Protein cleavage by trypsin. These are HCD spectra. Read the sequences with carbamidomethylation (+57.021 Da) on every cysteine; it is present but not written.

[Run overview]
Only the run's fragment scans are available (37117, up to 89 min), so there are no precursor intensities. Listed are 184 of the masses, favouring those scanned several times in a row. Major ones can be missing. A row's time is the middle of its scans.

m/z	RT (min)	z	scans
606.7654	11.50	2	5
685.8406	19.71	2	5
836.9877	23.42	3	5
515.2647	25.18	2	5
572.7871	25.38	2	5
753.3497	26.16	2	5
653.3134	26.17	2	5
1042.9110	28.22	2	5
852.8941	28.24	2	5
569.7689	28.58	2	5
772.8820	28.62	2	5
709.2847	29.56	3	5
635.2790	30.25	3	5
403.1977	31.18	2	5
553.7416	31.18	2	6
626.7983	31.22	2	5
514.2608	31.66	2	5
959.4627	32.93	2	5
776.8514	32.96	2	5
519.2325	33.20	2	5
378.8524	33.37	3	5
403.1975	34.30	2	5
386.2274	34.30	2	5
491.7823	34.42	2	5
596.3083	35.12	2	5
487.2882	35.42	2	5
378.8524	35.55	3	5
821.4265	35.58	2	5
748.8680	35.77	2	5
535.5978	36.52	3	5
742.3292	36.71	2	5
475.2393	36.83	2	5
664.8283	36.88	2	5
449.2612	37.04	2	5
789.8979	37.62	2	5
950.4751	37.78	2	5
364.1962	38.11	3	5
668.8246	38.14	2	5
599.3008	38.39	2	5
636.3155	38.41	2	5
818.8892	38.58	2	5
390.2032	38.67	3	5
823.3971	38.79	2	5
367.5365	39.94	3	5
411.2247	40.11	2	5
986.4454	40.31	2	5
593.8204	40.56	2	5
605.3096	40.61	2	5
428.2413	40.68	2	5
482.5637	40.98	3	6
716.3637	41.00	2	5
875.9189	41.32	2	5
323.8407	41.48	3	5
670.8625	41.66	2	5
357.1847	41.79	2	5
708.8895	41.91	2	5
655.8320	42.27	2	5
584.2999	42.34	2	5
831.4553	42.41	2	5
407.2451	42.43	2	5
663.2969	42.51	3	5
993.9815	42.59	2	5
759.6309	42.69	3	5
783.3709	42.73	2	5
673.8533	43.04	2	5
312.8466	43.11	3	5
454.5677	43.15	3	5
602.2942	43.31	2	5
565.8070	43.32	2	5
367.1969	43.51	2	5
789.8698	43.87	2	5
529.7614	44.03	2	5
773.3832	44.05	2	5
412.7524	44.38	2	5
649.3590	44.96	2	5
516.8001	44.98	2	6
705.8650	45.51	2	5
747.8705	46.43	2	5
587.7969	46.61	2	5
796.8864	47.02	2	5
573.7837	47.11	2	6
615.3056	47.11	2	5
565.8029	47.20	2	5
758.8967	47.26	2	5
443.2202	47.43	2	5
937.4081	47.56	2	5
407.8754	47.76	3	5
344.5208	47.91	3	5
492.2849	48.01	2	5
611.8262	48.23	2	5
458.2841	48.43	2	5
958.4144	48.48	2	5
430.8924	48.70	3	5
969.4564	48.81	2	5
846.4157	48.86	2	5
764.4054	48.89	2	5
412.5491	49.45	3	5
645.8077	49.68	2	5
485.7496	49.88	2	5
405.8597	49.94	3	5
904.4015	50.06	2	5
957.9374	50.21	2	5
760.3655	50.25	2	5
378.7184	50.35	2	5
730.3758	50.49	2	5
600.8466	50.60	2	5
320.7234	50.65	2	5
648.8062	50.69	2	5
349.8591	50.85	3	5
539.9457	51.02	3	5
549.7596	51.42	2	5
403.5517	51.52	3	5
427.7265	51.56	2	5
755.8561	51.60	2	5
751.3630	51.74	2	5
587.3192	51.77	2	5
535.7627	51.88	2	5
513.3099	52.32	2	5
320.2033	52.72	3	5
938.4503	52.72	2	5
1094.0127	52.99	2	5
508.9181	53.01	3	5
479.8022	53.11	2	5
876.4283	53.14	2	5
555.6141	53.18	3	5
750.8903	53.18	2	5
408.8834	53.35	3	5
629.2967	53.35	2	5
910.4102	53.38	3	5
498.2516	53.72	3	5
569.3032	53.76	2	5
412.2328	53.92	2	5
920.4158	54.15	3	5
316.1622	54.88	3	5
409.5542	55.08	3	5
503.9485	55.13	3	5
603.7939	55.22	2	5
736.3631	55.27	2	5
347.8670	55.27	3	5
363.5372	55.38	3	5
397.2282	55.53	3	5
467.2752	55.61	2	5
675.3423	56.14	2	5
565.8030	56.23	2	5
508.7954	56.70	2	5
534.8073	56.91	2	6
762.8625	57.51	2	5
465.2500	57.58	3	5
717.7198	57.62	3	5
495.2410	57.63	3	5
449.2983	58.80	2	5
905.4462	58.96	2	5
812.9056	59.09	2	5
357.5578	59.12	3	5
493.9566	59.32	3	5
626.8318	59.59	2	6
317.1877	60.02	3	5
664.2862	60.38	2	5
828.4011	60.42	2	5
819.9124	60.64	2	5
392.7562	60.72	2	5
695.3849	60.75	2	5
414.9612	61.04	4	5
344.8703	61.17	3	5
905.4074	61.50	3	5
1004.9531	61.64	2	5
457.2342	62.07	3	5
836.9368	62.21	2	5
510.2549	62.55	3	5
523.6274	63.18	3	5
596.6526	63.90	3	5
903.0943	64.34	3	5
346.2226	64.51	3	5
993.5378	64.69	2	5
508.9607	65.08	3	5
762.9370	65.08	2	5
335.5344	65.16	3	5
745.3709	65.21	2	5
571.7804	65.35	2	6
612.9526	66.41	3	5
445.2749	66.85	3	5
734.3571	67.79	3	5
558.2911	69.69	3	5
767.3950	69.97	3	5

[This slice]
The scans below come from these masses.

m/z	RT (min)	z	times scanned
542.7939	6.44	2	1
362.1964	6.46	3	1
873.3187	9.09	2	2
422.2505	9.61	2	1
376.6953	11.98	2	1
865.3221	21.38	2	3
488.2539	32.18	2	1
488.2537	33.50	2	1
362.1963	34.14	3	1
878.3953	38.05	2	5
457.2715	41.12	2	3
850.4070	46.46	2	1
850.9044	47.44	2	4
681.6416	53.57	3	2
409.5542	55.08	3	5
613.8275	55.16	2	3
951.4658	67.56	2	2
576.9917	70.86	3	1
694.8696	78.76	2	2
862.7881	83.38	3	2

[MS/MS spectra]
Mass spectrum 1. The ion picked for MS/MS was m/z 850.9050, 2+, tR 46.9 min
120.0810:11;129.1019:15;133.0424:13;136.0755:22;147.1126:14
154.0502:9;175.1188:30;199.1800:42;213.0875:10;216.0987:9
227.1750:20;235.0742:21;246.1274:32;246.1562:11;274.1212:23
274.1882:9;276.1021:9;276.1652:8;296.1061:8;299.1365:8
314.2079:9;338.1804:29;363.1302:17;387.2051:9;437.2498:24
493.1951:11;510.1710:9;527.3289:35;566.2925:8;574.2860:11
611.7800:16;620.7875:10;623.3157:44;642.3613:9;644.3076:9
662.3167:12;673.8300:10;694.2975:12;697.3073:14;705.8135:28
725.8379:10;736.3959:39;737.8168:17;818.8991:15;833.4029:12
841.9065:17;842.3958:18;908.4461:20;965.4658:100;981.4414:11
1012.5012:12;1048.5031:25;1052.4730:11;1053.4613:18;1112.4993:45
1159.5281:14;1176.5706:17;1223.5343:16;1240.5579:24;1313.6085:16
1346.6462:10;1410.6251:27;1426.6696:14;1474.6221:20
Labelled peaks: 175.1188 (y1); 246.1562 (y2); 527.3289 (y5); 642.3613 (y6); 1012.5012 (y9); 1313.6085 (y12); 1426.6696 (y13); 274.1212 (b2); 387.2051 (b3); 133.0424 (a1); 246.1274 (a2)
Assignment: CLIDDANQQDPAIAR picked at isotope +1 - 0.99

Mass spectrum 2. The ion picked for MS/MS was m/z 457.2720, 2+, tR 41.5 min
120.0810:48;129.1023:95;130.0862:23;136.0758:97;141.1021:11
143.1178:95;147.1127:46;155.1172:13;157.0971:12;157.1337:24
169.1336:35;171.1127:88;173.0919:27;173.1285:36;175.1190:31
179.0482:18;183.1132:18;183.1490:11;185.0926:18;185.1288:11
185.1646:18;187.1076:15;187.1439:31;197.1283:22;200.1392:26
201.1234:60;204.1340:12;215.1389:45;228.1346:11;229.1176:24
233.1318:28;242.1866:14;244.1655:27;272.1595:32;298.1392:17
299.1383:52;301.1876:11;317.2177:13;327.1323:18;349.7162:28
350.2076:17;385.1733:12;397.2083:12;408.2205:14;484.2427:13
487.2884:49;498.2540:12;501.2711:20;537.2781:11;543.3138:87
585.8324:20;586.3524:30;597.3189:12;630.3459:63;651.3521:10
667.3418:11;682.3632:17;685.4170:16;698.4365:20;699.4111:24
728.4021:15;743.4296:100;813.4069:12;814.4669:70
Labelled peaks: 147.1127 (y1); 317.2177 (y3); 543.3138 (y5); 272.1595 (y5^2); 630.3459 (y6); 743.4296 (y7); 814.4669 (y8); 171.1127 (b2); 597.3189 (b6); 129.1023 (y1-H2O); 130.0862 (y1-NH3); 143.1178 (a2); 298.1392 (PEA internal); 385.1733 (SPEA internal); 397.2083 (PEAV internal)
Assignment: VALSPEAVK - 0.99

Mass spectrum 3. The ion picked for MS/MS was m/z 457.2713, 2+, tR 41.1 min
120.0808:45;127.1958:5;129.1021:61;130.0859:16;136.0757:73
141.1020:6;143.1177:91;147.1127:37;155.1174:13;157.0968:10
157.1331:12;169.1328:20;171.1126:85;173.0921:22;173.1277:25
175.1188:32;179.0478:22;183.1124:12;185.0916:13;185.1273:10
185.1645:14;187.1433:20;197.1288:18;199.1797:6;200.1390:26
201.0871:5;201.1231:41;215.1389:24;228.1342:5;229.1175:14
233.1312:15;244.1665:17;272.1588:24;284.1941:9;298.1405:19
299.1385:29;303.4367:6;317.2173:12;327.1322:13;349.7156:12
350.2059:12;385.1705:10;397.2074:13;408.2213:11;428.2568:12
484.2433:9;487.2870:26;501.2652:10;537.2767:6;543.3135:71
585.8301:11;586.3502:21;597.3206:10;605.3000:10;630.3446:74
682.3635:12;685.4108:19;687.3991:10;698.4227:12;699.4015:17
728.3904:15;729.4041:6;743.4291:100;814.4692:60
Same precursor as scan 2 and at about the same time. Recurring here: that scan's b6, y1, y3, y5, y5^2, y6, y7 and y8.
Labelled peaks: 147.1127 (y1); 317.2173 (y3); 543.3135 (y5); 272.1588 (y5^2); 630.3446 (y6); 743.4291 (y7); 814.4692 (y8); 171.1126 (b2); 284.1941 (b3); 597.3206 (b6); 129.1021 (y1-H2O); 130.0859 (y1-NH3); 143.1177 (a2); 157.0968 (SP-CO internal); 157.1331 (AL-CO internal); 173.0921 (EA-CO internal); 173.1277 (LS-CO internal); 183.1124 (LS-H2O internal); 185.0916 (SP internal); 185.1273 (AL internal); 201.0871 (EA internal); 201.1231 (LS internal); 298.1405 (PEA internal); 385.1705 (SPEA internal); 397.2074 (PEAV internal)
Assignment: VALSPEAVK - 0.99

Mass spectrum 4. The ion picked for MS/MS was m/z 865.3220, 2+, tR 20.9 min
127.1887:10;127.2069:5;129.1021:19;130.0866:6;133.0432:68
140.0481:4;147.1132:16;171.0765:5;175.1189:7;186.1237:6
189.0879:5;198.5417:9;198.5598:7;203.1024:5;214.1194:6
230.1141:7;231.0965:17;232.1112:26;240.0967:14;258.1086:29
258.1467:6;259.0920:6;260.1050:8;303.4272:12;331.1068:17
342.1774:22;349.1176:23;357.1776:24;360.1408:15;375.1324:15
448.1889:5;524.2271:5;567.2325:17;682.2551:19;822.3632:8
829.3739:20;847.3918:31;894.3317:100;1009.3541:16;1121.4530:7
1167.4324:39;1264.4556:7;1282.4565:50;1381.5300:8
Labelled peaks: 147.1132 (y1); 567.2325 (y4); 682.2551 (y5); 894.3317 (y7); 1009.3541 (y8); 1167.4324 (y10); 1282.4565 (y11); 1381.5300 (y12); 189.0879 (b2); 349.1176 (b3); 448.1889 (b4); 129.1021 (y1-H2O); 130.0866 (y1-NH3); 258.1467 (y2-H2O); 1264.4556 (y11-H2O); 171.0765 (b2-H2O); 331.1068 (b3-H2O); 232.1112 (CV-CO internal); 260.1050 (CV internal); 375.1324 (CVN[Deamidated] internal); 133.0432 (imm C(cam))
Assignment: TSCVN[Deamidated]GTDPDDCMEK - 0.90

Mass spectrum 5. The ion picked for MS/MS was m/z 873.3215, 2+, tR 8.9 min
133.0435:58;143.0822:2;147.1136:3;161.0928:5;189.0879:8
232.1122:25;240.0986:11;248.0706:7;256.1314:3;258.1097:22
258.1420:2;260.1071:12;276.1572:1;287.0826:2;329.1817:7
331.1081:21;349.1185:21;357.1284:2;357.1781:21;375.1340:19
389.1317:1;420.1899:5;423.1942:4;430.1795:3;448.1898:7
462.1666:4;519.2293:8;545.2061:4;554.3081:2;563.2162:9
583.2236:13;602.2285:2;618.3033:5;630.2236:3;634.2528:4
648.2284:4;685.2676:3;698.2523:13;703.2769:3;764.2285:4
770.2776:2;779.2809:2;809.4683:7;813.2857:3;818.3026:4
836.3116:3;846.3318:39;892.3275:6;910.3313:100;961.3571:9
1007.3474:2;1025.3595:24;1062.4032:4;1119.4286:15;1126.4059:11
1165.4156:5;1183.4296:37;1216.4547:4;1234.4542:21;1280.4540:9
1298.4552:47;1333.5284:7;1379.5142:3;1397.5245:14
Against scan 4, the neutral mass is about 16.00 Da heavier. Shared peaks include that scan's b2, b3, b4 and y1. Shifted by that mass: that scan's y4 to 583.2236, y5 to 698.2523, y7 to 910.3313, y8 to 1025.3595, y10 to 1183.4296.
Labelled peaks: 147.1136 (y1); 276.1572 (y2); 423.1942 (y3); 583.2236 (y4); 698.2523 (y5); 813.2857 (y6); 910.3313 (y7); 1025.3595 (y8); 1126.4059 (y9); 1183.4296 (y10); 1298.4552 (y11); 1397.5245 (y12); 779.2809 (y13^2); 189.0879 (b2); 349.1185 (b3); 448.1898 (b4); 563.2162 (b5); 836.3116 (b8); 519.2293 (y4-CH4SO); 634.2528 (y5-CH4SO); 846.3318 (y7-CH4SO); 892.3275 (y7-H2O); 961.3571 (y8-CH4SO); 1007.3474 (y8-H2O); 1062.4032 (y9-CH4SO); 1119.4286 (y10-CH4SO); 1165.4156 (y10-H2O); 1234.4542 (y11-CH4SO); 1280.4540 (y11-H2O); 1333.5284 (y12-CH4SO); 1379.5142 (y12-H2O); 770.2776 (y13-H2O^2); 331.1081 (b3-H2O); 430.1795 (b4-H2O); 545.2061 (b5-H2O); 602.2285 (b6-H2O); 703.2769 (b7-H2O); 818.3026 (b8-H2O); 161.0928 (a2); 420.1899 (a4); 232.1122 (CV-CO internal); 248.0706 (SC internal); 260.1071 (CV internal); 375.1340 (CVN[Deamidated] internal); 389.1317 (N[Deamidated]GTD internal); 462.1666 (SCVN[Deamidated] internal); 764.2285 (PDDCM[Oxidation]E internal); 133.0435 (imm C(cam))
Assignment: TSCVN[Deamidated]GTDPDDCM[Oxidation]EK - 0.99

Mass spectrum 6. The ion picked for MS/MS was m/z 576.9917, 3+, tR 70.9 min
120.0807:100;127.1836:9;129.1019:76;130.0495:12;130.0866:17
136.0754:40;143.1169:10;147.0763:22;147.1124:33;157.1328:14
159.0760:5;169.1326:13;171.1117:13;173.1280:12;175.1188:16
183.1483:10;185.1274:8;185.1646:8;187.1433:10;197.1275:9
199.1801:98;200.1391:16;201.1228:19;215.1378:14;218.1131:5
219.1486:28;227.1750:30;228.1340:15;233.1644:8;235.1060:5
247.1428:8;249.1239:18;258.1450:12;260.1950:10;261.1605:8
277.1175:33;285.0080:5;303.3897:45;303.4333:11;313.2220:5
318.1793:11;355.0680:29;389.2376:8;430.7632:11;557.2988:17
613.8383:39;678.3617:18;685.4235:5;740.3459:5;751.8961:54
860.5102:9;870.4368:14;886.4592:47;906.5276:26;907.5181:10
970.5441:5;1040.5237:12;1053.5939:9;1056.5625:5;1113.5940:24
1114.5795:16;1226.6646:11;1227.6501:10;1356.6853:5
Labelled peaks: 147.1124 (y1); 389.2376 (y3); 886.4592 (y7); 1056.5625 (y9); 1113.5940 (y10); 557.2988 (y10^2); 1226.6646 (y11); 613.8383 (y11^2); 678.3617 (y12^2); 751.8961 (y13^2); 227.1750 (b2); 129.1019 (y1-H2O); 130.0866 (y1-NH3); 258.1450 (y2-H2O); 199.1801 (a2); 143.1169 (LG-CO internal); 171.1117 (LG internal); 228.1340 (LGG internal); 233.1644 (IF-CO internal); 249.1239 (FE-CO internal); 261.1605 (IF internal); 277.1175 (FE internal); 120.0807 (imm F)
Assignment: LIFELGGLPERDLEK - 0.99

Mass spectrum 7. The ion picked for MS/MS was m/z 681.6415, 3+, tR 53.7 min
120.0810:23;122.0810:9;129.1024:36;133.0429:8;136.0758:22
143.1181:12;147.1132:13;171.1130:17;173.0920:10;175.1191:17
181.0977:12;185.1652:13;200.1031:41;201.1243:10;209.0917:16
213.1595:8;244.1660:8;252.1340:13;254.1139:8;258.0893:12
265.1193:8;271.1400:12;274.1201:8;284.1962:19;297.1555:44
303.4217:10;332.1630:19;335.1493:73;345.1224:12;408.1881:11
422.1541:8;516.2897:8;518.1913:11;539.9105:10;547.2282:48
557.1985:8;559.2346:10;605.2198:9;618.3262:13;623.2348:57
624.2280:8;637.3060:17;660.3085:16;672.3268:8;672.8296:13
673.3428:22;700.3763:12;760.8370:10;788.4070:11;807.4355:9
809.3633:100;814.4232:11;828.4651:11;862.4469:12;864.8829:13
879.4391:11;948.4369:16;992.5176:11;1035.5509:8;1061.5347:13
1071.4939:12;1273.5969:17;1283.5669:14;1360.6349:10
Labelled peaks: 175.1191 (y1); 335.1493 (y2); 547.2282 (y4); 274.1201 (y4^2); 660.3085 (y5); 788.4070 (y6); 948.4369 (y7); 1061.5347 (y8); 1273.5969 (y10); 637.3060 (y10^2); 1360.6349 (y11); 760.8370 (y12^2); 809.3633 (y13^2); 864.8829 (y14-NH3^2); 209.0917 (b2-H2O); 408.1881 (b4-H2O); 297.1555 (PAQ internal); 345.1224 (PCS internal); 557.1985 (PCSPD internal); 133.0429 (imm C(cam))
Assignment: EPAQPCSPDICKLPDCR - 0.99

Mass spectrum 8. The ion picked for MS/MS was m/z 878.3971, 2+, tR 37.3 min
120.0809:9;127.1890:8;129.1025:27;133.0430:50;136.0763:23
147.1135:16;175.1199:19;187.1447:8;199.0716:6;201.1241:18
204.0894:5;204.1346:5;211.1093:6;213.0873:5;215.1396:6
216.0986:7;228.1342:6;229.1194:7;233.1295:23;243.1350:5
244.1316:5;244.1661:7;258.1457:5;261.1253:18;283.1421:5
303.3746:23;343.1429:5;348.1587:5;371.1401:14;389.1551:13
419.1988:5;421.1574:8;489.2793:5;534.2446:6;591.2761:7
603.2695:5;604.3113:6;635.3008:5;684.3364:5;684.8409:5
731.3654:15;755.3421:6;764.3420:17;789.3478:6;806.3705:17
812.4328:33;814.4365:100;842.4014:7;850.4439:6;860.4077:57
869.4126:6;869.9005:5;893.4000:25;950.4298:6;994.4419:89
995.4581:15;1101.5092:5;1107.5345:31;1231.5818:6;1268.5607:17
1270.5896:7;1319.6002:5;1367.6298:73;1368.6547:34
Labelled peaks: 175.1199 (y1); 489.2793 (y4); 604.3113 (y5); 806.3705 (y7); 893.4000 (y8); 994.4419 (y9); 1107.5345 (y10); 1270.5896 (y11); 1367.6298 (y12); 684.3364 (y12^2); 764.3420 (y13^2); 229.1194 (b2); 389.1551 (b3); 950.4298 (b8); 789.3478 (y7-NH3); 755.3421 (y13-H2O^2); 211.1093 (b2-H2O); 371.1401 (b3-H2O); 201.1241 (a2); 869.9005 (precursor-NH3^2); 421.1574 (CPY internal); 534.2446 (CPYI internal); 133.0430 (imm C(cam)); 136.0763 (imm Y); 684.8409 (y12^2 13C)
Assignment: EVCPYITSSDDVQSR - 0.99

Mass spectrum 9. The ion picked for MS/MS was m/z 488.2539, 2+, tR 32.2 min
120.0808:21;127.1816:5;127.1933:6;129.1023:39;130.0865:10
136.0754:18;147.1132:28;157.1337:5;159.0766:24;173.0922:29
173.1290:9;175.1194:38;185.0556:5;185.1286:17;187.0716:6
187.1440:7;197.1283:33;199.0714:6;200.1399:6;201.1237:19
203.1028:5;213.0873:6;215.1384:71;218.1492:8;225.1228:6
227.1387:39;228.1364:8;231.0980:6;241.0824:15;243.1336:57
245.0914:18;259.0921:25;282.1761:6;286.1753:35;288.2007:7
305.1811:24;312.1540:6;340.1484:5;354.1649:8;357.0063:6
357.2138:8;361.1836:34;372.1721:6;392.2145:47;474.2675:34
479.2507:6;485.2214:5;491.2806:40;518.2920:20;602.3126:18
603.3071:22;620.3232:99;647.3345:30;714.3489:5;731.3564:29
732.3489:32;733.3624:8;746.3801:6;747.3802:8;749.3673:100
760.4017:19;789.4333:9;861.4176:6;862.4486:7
Labelled peaks: 147.1132 (y1); 218.1492 (y2); 305.1811 (y3); 392.2145 (y4); 491.2806 (y5); 620.3232 (y6); 749.3673 (y7); 862.4486 (y8); 227.1387 (b2); 485.2214 (b4); 129.1023 (y1-H2O); 130.0865 (y1-NH3); 200.1399 (y2-H2O); 201.1237 (y2-NH3); 602.3126 (y6-H2O); 731.3564 (y7-H2O); 479.2507 (precursor-H2O^2); 159.0766 (SA internal); 215.1384 (LE-CO internal); 225.1228 (LE-H2O internal); 231.0980 (EE-CO internal); 241.0824 (EE-H2O internal); 243.1336 (LE internal); 259.0921 (EE internal)
Assignment: [Acetyl]-ALEEVSSAK - 0.99

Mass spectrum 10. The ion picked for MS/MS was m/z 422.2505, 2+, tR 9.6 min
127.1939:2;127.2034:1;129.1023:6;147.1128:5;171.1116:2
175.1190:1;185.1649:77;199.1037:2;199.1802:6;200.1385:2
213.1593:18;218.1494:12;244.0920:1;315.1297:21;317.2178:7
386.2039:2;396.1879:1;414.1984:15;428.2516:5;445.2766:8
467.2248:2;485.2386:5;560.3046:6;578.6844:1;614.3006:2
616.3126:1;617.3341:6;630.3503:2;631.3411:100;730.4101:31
Labelled peaks: 147.1128 (y1); 218.1494 (y2); 317.2178 (y3); 445.2766 (y4); 560.3046 (y5); 631.3411 (y6); 730.4101 (y7); 213.1593 (b2); 129.1023 (y1-H2O); 200.1385 (y2-H2O); 428.2516 (y4-NH3); 185.1649 (a2); 171.1116 (VA internal); 244.0920 (DQ internal); 315.1297 (ADQ internal); 414.1984 (VADQ internal)
Assignment: IVADQVAK - 0.99

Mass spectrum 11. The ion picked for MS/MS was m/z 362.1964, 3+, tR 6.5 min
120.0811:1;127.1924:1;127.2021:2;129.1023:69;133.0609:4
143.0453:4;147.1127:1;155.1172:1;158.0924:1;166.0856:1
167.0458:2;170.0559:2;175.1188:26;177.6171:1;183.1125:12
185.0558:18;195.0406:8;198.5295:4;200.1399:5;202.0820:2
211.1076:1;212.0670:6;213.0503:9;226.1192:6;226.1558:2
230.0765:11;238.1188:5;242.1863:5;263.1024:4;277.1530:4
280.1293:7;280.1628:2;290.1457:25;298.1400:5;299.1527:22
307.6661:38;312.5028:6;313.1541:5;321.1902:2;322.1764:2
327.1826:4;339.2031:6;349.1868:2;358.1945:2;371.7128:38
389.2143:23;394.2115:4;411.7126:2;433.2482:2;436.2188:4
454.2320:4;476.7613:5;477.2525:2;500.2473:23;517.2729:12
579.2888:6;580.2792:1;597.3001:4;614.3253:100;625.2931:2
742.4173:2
Labelled peaks: 175.1188 (y1); 290.1457 (y2); 389.2143 (y3); 517.2729 (y4); 614.3253 (y5); 307.6661 (y5^2); 742.4173 (y6); 371.7128 (y6^2); 230.0765 (b2); 158.0924 (y1-NH3); 500.2473 (y4-NH3); 597.3001 (y5-NH3); 299.1527 (y5-NH3^2); 476.7613 (y8-NH3^2); 212.0670 (b2-H2O); 213.0503 (b2-NH3); 454.2320 (b4-NH3); 202.0820 (a2); 226.1192 (PQ internal); 226.1558 (KP internal); 242.1863 (IK internal)
Assignment: DNIKPQVDR - 0.99

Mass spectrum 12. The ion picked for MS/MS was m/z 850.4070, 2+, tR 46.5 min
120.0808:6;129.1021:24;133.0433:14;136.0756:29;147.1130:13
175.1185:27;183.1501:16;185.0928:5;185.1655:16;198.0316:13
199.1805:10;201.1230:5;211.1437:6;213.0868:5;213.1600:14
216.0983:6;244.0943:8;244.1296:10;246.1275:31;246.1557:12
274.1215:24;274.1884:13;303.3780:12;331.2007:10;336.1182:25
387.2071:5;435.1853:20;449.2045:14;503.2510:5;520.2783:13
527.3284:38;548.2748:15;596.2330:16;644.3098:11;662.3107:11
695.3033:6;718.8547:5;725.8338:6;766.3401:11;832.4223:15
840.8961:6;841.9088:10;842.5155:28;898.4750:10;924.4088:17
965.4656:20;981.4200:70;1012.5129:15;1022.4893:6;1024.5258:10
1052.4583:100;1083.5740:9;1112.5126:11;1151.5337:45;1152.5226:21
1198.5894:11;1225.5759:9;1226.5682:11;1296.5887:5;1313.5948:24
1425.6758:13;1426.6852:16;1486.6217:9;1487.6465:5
Labelled peaks: 175.1185 (y1); 246.1557 (y2); 527.3284 (y5); 898.4750 (y8); 1012.5129 (y9); 1198.5894 (y11); 1313.5948 (y12); 1426.6852 (y13); 274.1215 (b2); 387.2071 (b3); 1296.5887 (y12-NH3); 133.0433 (a1); 246.1275 (a2)
Assignment: CLIDDANQQDPAIAR - 0.99

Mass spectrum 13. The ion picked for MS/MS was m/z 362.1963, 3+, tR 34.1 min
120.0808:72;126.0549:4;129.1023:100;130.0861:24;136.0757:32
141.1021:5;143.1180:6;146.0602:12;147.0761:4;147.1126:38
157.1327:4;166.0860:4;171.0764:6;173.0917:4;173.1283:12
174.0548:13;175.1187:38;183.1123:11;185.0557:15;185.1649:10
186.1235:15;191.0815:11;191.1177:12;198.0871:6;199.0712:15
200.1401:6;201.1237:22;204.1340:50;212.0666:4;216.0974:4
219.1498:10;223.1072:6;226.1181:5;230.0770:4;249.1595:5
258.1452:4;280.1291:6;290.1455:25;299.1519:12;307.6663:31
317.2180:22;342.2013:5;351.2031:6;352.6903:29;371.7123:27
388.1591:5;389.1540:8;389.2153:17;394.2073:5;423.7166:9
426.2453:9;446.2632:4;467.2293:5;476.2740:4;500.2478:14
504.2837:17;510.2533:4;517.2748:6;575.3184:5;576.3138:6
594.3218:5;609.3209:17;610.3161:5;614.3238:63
The same precursor as scan 11, but 28 min later. The peaks in common include scan 11's b2, y1, y2, y3, y4, y5, y5^2 and y6^2.
Labelled peaks: 175.1187 (y1); 290.1455 (y2); 389.2153 (y3); 517.2748 (y4); 614.3238 (y5); 307.6663 (y5^2); 371.7123 (y6^2); 230.0770 (b2); 500.2478 (y4-NH3); 299.1519 (y5-NH3^2); 476.2740 (y8-H2O^2); 212.0666 (b2-H2O)
Assignment: DNIKPQVDR - 0.99

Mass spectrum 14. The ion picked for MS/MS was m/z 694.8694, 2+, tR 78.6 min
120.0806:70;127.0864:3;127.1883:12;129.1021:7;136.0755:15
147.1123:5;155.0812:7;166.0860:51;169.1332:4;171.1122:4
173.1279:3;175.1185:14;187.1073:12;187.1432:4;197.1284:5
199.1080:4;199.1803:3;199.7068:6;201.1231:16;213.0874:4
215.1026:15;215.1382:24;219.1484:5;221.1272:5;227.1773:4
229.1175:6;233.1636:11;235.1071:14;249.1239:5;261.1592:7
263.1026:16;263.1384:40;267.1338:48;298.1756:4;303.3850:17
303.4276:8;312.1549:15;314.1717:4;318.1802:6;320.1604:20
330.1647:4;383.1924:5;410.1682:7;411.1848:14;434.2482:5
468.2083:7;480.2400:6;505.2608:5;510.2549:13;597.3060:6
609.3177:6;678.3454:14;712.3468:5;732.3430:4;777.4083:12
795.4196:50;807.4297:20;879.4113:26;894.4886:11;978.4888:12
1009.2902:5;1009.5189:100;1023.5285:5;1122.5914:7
Labelled peaks: 166.0860 (y1); 267.1338 (y2); 197.1284 (b2); 298.1756 (b3); 510.2549 (b5); 609.3177 (b6); 795.4196 (b8); 894.4886 (b9); 1009.5189 (b10); 249.1239 (y2-H2O); 678.3454 (b7-H2O); 777.4083 (b8-H2O); 169.1332 (a2); 171.1122 (PT-CO internal); 187.1073 (VS internal); 187.1432 (LT-CO internal); 199.1080 (PT internal); 201.1231 (DL-CO internal); 213.0874 (PD internal); 215.1026 (DV internal); 215.1382 (LT internal); 229.1175 (DL internal); 312.1549 (PDV internal); 314.1717 (VVD internal); 330.1647 (DLT internal); 411.1848 (PTPD internal); 120.0806 (imm F)
Assignment: VPTPDVSVVDLTF - 0.99

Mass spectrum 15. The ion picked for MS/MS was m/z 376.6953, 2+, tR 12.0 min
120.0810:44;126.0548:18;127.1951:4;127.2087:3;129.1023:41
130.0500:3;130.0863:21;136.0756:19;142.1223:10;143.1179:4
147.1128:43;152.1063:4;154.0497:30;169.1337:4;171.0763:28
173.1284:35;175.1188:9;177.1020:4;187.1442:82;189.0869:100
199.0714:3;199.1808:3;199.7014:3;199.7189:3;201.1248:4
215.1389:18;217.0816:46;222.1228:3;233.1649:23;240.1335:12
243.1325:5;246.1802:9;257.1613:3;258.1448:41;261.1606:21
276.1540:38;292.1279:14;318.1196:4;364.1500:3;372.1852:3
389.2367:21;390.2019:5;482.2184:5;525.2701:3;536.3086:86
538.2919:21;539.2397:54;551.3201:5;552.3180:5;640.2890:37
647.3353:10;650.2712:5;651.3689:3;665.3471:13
Labelled peaks: 276.1540 (y3); 389.2367 (y4); 536.3086 (y5); 665.3471 (y6); 217.0816 (b2); 364.1500 (b3); 647.3353 (b6); 258.1448 (y3-H2O); 199.0714 (b2-H2O); 189.0869 (a2); 390.2019 (EFL internal); 120.0810 (imm F)
Assignment: SEFLVAS - 0.55

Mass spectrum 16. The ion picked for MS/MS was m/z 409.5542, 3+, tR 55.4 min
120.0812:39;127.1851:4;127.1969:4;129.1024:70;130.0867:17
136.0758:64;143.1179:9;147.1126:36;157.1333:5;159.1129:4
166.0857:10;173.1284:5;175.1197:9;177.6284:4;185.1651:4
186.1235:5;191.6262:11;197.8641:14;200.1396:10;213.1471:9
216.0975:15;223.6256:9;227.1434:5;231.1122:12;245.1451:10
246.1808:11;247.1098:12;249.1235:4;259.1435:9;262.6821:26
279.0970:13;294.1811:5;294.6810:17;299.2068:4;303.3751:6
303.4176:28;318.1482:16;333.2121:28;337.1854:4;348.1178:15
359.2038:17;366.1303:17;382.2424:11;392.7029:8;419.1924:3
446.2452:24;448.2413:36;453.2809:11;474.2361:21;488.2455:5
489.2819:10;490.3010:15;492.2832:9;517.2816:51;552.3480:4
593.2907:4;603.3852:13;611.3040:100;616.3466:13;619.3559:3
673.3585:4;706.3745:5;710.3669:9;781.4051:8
Labelled peaks: 147.1126 (y1); 246.1808 (y2); 333.2121 (y3); 448.2413 (y4); 611.3040 (y5); 710.3669 (y6); 781.4051 (y7); 200.1396 (b2); 299.2068 (b3); 446.2452 (b4); 223.6256 (b4^2); 517.2816 (b5); 259.1435 (b5^2); 616.3466 (b6); 129.1024 (y1-H2O); 130.0867 (y1-NH3); 593.2907 (y5-H2O); 382.2424 (b4-CH4SO); 453.2809 (b5-CH4SO); 552.3480 (b6-CH4SO); 489.2819 (a5); 247.1098 (VM[Oxidation] internal); 279.0970 (YD internal); 318.1482 (VM[Oxidation]A internal); 348.1178 (YDS-H2O internal); 366.1303 (YDS internal); 136.0758 (imm Y)
Assignment: AKVM[Oxidation]AVYDSVK - 0.99

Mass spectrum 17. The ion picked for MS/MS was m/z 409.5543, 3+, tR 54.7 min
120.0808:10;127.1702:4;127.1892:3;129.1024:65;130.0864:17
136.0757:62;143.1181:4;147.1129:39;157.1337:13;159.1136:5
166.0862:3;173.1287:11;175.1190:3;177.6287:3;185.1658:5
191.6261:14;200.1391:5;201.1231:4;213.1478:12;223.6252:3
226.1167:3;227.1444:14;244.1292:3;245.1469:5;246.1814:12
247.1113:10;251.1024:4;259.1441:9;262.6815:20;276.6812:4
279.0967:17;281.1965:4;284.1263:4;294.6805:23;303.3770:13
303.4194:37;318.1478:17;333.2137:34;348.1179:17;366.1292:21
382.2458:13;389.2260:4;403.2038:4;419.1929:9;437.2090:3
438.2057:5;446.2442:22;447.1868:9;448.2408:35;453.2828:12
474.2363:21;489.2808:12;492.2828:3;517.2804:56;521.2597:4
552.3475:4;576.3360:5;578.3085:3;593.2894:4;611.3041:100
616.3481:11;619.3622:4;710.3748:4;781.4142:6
Same precursor as scan 16. Shared peaks include scan 16's b6, y1, y2, y3, y4, y5, y6 and y7.
Labelled peaks: 147.1129 (y1); 246.1814 (y2); 333.2137 (y3); 448.2408 (y4); 611.3041 (y5); 710.3748 (y6); 781.4142 (y7); 578.3085 (y10^2); 200.1391 (b2); 446.2442 (b4); 223.6252 (b4^2); 517.2804 (b5); 259.1441 (b5^2); 616.3481 (b6); 129.1024 (y1-H2O); 130.0864 (y1-NH3); 593.2894 (y5-H2O); 281.1965 (b3-H2O); 382.2458 (b4-CH4SO); 453.2828 (b5-CH4SO); 552.3475 (b6-CH4SO); 247.1113 (VM[Oxidation] internal); 251.1024 (YD-CO internal); 279.0967 (YD internal); 318.1478 (VM[Oxidation]A internal); 348.1179 (YDS-H2O internal); 366.1292 (YDS internal); 136.0757 (imm Y)
Assignment: AKVM[Oxidation]AVYDSVK - 0.99

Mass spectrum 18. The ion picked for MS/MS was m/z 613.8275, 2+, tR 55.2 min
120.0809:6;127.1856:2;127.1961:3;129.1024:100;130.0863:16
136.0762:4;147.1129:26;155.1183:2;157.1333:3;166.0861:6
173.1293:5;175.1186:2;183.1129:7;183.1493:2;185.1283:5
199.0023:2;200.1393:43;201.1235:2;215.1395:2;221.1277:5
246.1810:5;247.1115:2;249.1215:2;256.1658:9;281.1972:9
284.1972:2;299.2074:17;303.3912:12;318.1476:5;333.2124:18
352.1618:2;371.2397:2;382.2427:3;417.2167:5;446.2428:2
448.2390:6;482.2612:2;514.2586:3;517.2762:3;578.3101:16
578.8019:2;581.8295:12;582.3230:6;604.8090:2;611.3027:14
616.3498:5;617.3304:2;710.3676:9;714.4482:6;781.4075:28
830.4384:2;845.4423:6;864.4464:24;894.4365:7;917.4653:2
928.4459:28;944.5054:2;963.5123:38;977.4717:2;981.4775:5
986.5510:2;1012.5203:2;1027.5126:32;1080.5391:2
Same neutral mass as scan 16, in a different charge state and at about the same time. Shared peaks include scan 16's b6, y1, y2, y3, y4, y5, y6 and y7.
Labelled peaks: 147.1129 (y1); 246.1810 (y2); 333.2124 (y3); 448.2390 (y4); 611.3027 (y5); 710.3676 (y6); 781.4075 (y7); 928.4459 (y8); 1027.5126 (y9); 514.2586 (y9^2); 578.3101 (y10^2); 200.1393 (b2); 299.2074 (b3); 446.2428 (b4); 517.2762 (b5); 616.3498 (b6); 894.4365 (b8); 981.4775 (b9); 1080.5391 (b10); 129.1024 (y1-H2O); 130.0863 (y1-NH3); 864.4464 (y8-CH4SO); 963.5123 (y9-CH4SO); 482.2612 (y9-CH4SO^2); 183.1129 (b2-NH3); 281.1972 (b3-H2O); 382.2427 (b4-CH4SO); 830.4384 (b8-CH4SO); 917.4653 (b9-CH4SO); 581.8295 (precursor-CH4SO^2); 247.1115 (VM[Oxidation] internal); 318.1476 (VM[Oxidation]A internal); 417.2167 (VM[Oxidation]AV internal); 136.0762 (imm Y)
Assignment: AKVM[Oxidation]AVYDSVK - 0.99

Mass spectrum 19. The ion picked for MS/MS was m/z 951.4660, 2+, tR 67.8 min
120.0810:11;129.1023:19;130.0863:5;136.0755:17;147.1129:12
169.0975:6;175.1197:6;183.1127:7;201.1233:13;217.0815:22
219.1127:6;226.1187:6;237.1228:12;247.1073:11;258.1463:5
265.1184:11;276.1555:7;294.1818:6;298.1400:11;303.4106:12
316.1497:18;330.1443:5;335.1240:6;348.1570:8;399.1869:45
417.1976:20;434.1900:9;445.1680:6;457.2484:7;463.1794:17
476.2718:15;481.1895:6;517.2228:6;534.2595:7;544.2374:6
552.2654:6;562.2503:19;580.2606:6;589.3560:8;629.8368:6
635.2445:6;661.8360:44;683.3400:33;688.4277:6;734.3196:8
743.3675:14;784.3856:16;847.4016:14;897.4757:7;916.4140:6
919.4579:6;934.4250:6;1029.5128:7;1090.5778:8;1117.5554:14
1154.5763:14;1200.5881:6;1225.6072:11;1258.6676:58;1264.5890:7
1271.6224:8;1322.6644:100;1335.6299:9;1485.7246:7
Labelled peaks: 147.1129 (y1); 276.1555 (y2); 476.2718 (y4); 589.3560 (y5); 688.4277 (y6); 1154.5763 (y10); 1225.6072 (y11); 1322.6644 (y12); 661.8360 (y12^2); 1485.7246 (y13); 743.3675 (y13^2); 217.0815 (b2); 316.1497 (b3); 417.1976 (b4); 580.2606 (b5); 129.1023 (y1-H2O); 130.0863 (y1-NH3); 258.1463 (y2-H2O); 1090.5778 (y10-CH4SO); 1258.6676 (y12-CH4SO); 629.8368 (y12-CH4SO^2); 298.1400 (b3-H2O); 399.1869 (b4-H2O); 562.2503 (b5-H2O); 934.4250 (b9-H2O); 552.2654 (a5); 919.4579 (precursor-CH4SO^2); 169.0975 (PA internal); 183.1127 (VT-H2O internal); 201.1233 (VT internal); 226.1187 (PAG internal); 237.1228 (TY-CO internal); 247.1073 (TY-H2O internal); 265.1184 (TY internal); 635.2445 (PAGFM[Oxidation]D internal); 120.0810 (imm F); 136.0755 (imm Y)
Assignment: TDVTYPAGFM[Oxidation]DVISIEK - 0.99

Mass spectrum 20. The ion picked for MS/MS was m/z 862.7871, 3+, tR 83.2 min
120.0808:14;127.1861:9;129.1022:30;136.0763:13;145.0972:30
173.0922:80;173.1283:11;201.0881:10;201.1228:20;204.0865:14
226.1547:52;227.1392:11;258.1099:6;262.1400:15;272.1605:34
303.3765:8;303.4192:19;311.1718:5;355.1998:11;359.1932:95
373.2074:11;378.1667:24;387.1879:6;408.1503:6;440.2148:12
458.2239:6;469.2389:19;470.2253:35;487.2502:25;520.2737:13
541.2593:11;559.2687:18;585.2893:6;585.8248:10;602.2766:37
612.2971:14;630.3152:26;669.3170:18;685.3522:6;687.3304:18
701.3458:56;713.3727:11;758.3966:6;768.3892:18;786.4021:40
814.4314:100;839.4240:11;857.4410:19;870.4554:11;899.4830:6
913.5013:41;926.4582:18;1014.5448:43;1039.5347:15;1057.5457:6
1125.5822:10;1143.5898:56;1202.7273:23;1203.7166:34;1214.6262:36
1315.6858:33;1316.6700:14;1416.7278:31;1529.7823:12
Labelled peaks: 262.1400 (y2); 359.1932 (y3); 487.2502 (y4); 602.2766 (y5); 701.3458 (y6); 814.4314 (y7); 913.5013 (y8); 1014.5448 (y9); 1143.5898 (y10); 1214.6262 (y11); 1315.6858 (y12); 1416.7278 (y13); 173.0922 (b2); 272.1605 (b3); 373.2074 (b4); 559.2687 (b6); 630.3152 (b7); 687.3304 (b8); 786.4021 (b9); 857.4410 (b10); 1057.5457 (b12); 469.2389 (y4-H2O); 1125.5822 (y10-H2O); 355.1998 (b4-H2O); 470.2253 (b5-H2O); 541.2593 (b6-H2O); 612.2971 (b7-H2O); 669.3170 (b8-H2O); 768.3892 (b9-H2O); 839.4240 (b10-H2O); 926.4582 (b11-H2O); 1039.5347 (b12-H2O); 145.0972 (a2); 173.1283 (VT-CO internal); 201.0881 (AE internal); 201.1228 (VT internal); 226.1547 (PK internal); 258.1099 (DAA internal); 387.1879 (AVTD internal); 440.2148 (VDQP internal)
Assignment: TAVTDAAGVASLLTTAETVIVDQPKD - 0.99

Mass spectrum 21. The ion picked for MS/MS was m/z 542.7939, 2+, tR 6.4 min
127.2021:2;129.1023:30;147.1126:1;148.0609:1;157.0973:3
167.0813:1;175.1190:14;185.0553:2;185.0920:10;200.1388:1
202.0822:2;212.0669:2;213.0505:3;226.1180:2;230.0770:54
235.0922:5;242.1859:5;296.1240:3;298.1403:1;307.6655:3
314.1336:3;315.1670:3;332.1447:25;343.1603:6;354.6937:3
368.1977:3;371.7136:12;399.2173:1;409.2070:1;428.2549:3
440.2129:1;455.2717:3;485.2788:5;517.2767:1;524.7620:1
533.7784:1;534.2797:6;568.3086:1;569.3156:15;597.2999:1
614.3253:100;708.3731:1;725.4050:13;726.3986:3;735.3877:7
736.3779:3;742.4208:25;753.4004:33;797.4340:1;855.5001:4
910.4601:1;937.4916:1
Same neutral mass as scan 11, in a different charge state and at about the same time. Shared peaks include scan 11's b2, y1, y4, y5, y5^2, y6 and y6^2.
Labelled peaks: 175.1190 (y1); 517.2767 (y4); 614.3253 (y5); 307.6655 (y5^2); 742.4208 (y6); 371.7136 (y6^2); 855.5001 (y7); 428.2549 (y7^2); 485.2788 (y8^2); 230.0770 (b2); 343.1603 (b3); 568.3086 (b5); 910.4601 (b8); 597.2999 (y5-NH3); 212.0669 (b2-H2O); 213.0505 (b2-NH3); 202.0822 (a2); 315.1670 (a3); 533.7784 (precursor-H2O^2); 534.2797 (precursor-NH3^2); 226.1180 (PQ internal); 242.1859 (IK internal); 440.2129 (PQVD internal)
Assignment: DNIKPQVDR - 0.98

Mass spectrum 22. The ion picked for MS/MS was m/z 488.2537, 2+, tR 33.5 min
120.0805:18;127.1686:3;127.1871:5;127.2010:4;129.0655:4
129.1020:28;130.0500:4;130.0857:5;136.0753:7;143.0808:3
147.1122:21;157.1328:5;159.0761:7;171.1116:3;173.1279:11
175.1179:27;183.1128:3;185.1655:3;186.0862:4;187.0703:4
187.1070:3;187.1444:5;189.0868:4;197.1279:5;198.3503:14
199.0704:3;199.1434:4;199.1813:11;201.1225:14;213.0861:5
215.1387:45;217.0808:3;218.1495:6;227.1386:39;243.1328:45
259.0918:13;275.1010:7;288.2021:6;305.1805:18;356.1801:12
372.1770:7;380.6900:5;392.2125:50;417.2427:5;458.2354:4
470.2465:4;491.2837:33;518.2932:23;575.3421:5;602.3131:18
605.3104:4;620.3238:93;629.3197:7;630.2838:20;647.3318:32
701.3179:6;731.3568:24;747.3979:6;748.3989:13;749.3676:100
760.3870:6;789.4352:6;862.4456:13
The same precursor as scan 9. Shared peaks include that scan's y1, y2, y3, y4, y5, y6, y7 and y8.
Labelled peaks: 147.1122 (y1); 218.1495 (y2); 305.1805 (y3); 392.2125 (y4); 491.2837 (y5); 620.3238 (y6); 749.3676 (y7); 862.4456 (y8); 227.1386 (b2); 356.1801 (b3); 129.1020 (y1-H2O); 130.0857 (y1-NH3); 201.1225 (y2-NH3); 602.3131 (y6-H2O); 731.3568 (y7-H2O); 199.1434 (a2); 159.0761 (SA internal); 187.1070 (VS internal); 215.1387 (LE-CO internal); 243.1328 (LE internal); 259.0918 (EE internal); 372.1770 (LEE internal)
Assignment: [Acetyl]-ALEEVSSAK - 0.99

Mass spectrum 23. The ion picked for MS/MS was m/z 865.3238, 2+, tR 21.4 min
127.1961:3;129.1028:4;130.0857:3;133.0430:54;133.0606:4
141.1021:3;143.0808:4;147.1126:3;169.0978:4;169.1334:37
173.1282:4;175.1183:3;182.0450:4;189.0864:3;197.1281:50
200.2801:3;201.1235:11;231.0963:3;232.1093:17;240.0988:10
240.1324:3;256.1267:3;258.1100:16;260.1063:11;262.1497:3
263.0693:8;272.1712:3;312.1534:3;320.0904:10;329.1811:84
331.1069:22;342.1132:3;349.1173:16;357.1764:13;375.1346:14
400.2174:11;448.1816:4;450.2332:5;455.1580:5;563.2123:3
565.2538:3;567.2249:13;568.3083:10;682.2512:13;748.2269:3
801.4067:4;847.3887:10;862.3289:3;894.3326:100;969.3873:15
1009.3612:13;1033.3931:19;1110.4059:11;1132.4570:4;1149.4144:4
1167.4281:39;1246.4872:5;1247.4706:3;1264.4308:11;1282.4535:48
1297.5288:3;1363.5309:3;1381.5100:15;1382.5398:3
Same precursor as scan 4 and at about the same time. Recurring here: that scan's y1, y4, y5, y7, y8, y10, y11 and y12.
Labelled peaks: 147.1126 (y1); 567.2249 (y4); 682.2512 (y5); 894.3326 (y7); 1009.3612 (y8); 1110.4059 (y9); 1167.4281 (y10); 1282.4535 (y11); 1381.5100 (y12); 189.0864 (b2); 349.1173 (b3); 448.1816 (b4); 563.2123 (b5); 129.1028 (y1-H2O); 130.0857 (y1-NH3); 1149.4144 (y10-H2O); 331.1069 (b3-H2O); 375.1346 (CVN[Deamidated] internal); 748.2269 (PDDCME internal); 133.0430 (imm C(cam))
Assignment: TSCVN[Deamidated]GTDPDDCMEK - 0.99

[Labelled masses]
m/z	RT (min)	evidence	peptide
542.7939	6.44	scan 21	DNIKPQVDR
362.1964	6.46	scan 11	DNIKPQVDR
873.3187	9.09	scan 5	TSCVN[Deamidated]GTDPDDCM[Oxidation]EK
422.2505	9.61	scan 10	IVADQVAK
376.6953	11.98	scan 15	SEFLVAS (uncertain)
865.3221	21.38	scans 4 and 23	TSCVN[Deamidated]GTDPDDCMEK
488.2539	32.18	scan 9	[Acetyl]-ALEEVSSAK
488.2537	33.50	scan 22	[Acetyl]-ALEEVSSAK
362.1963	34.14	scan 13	DNIKPQVDR
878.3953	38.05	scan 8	EVCPYITSSDDVQSR
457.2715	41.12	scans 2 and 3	VALSPEAVK
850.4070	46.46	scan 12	CLIDDANQQDPAIAR
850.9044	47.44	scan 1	CLIDDANQQDPAIAR picked at isotope +1
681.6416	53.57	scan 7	EPAQPCSPDICKLPDCR
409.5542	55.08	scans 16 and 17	AKVM[Oxidation]AVYDSVK
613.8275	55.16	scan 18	AKVM[Oxidation]AVYDSVK
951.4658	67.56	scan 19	TDVTYPAGFM[Oxidation]DVISIEK
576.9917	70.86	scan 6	LIFELGGLPERDLEK
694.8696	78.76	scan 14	VPTPDVSVVDLTF
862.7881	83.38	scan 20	TAVTDAAGVASLLTTAETVIVDQPKD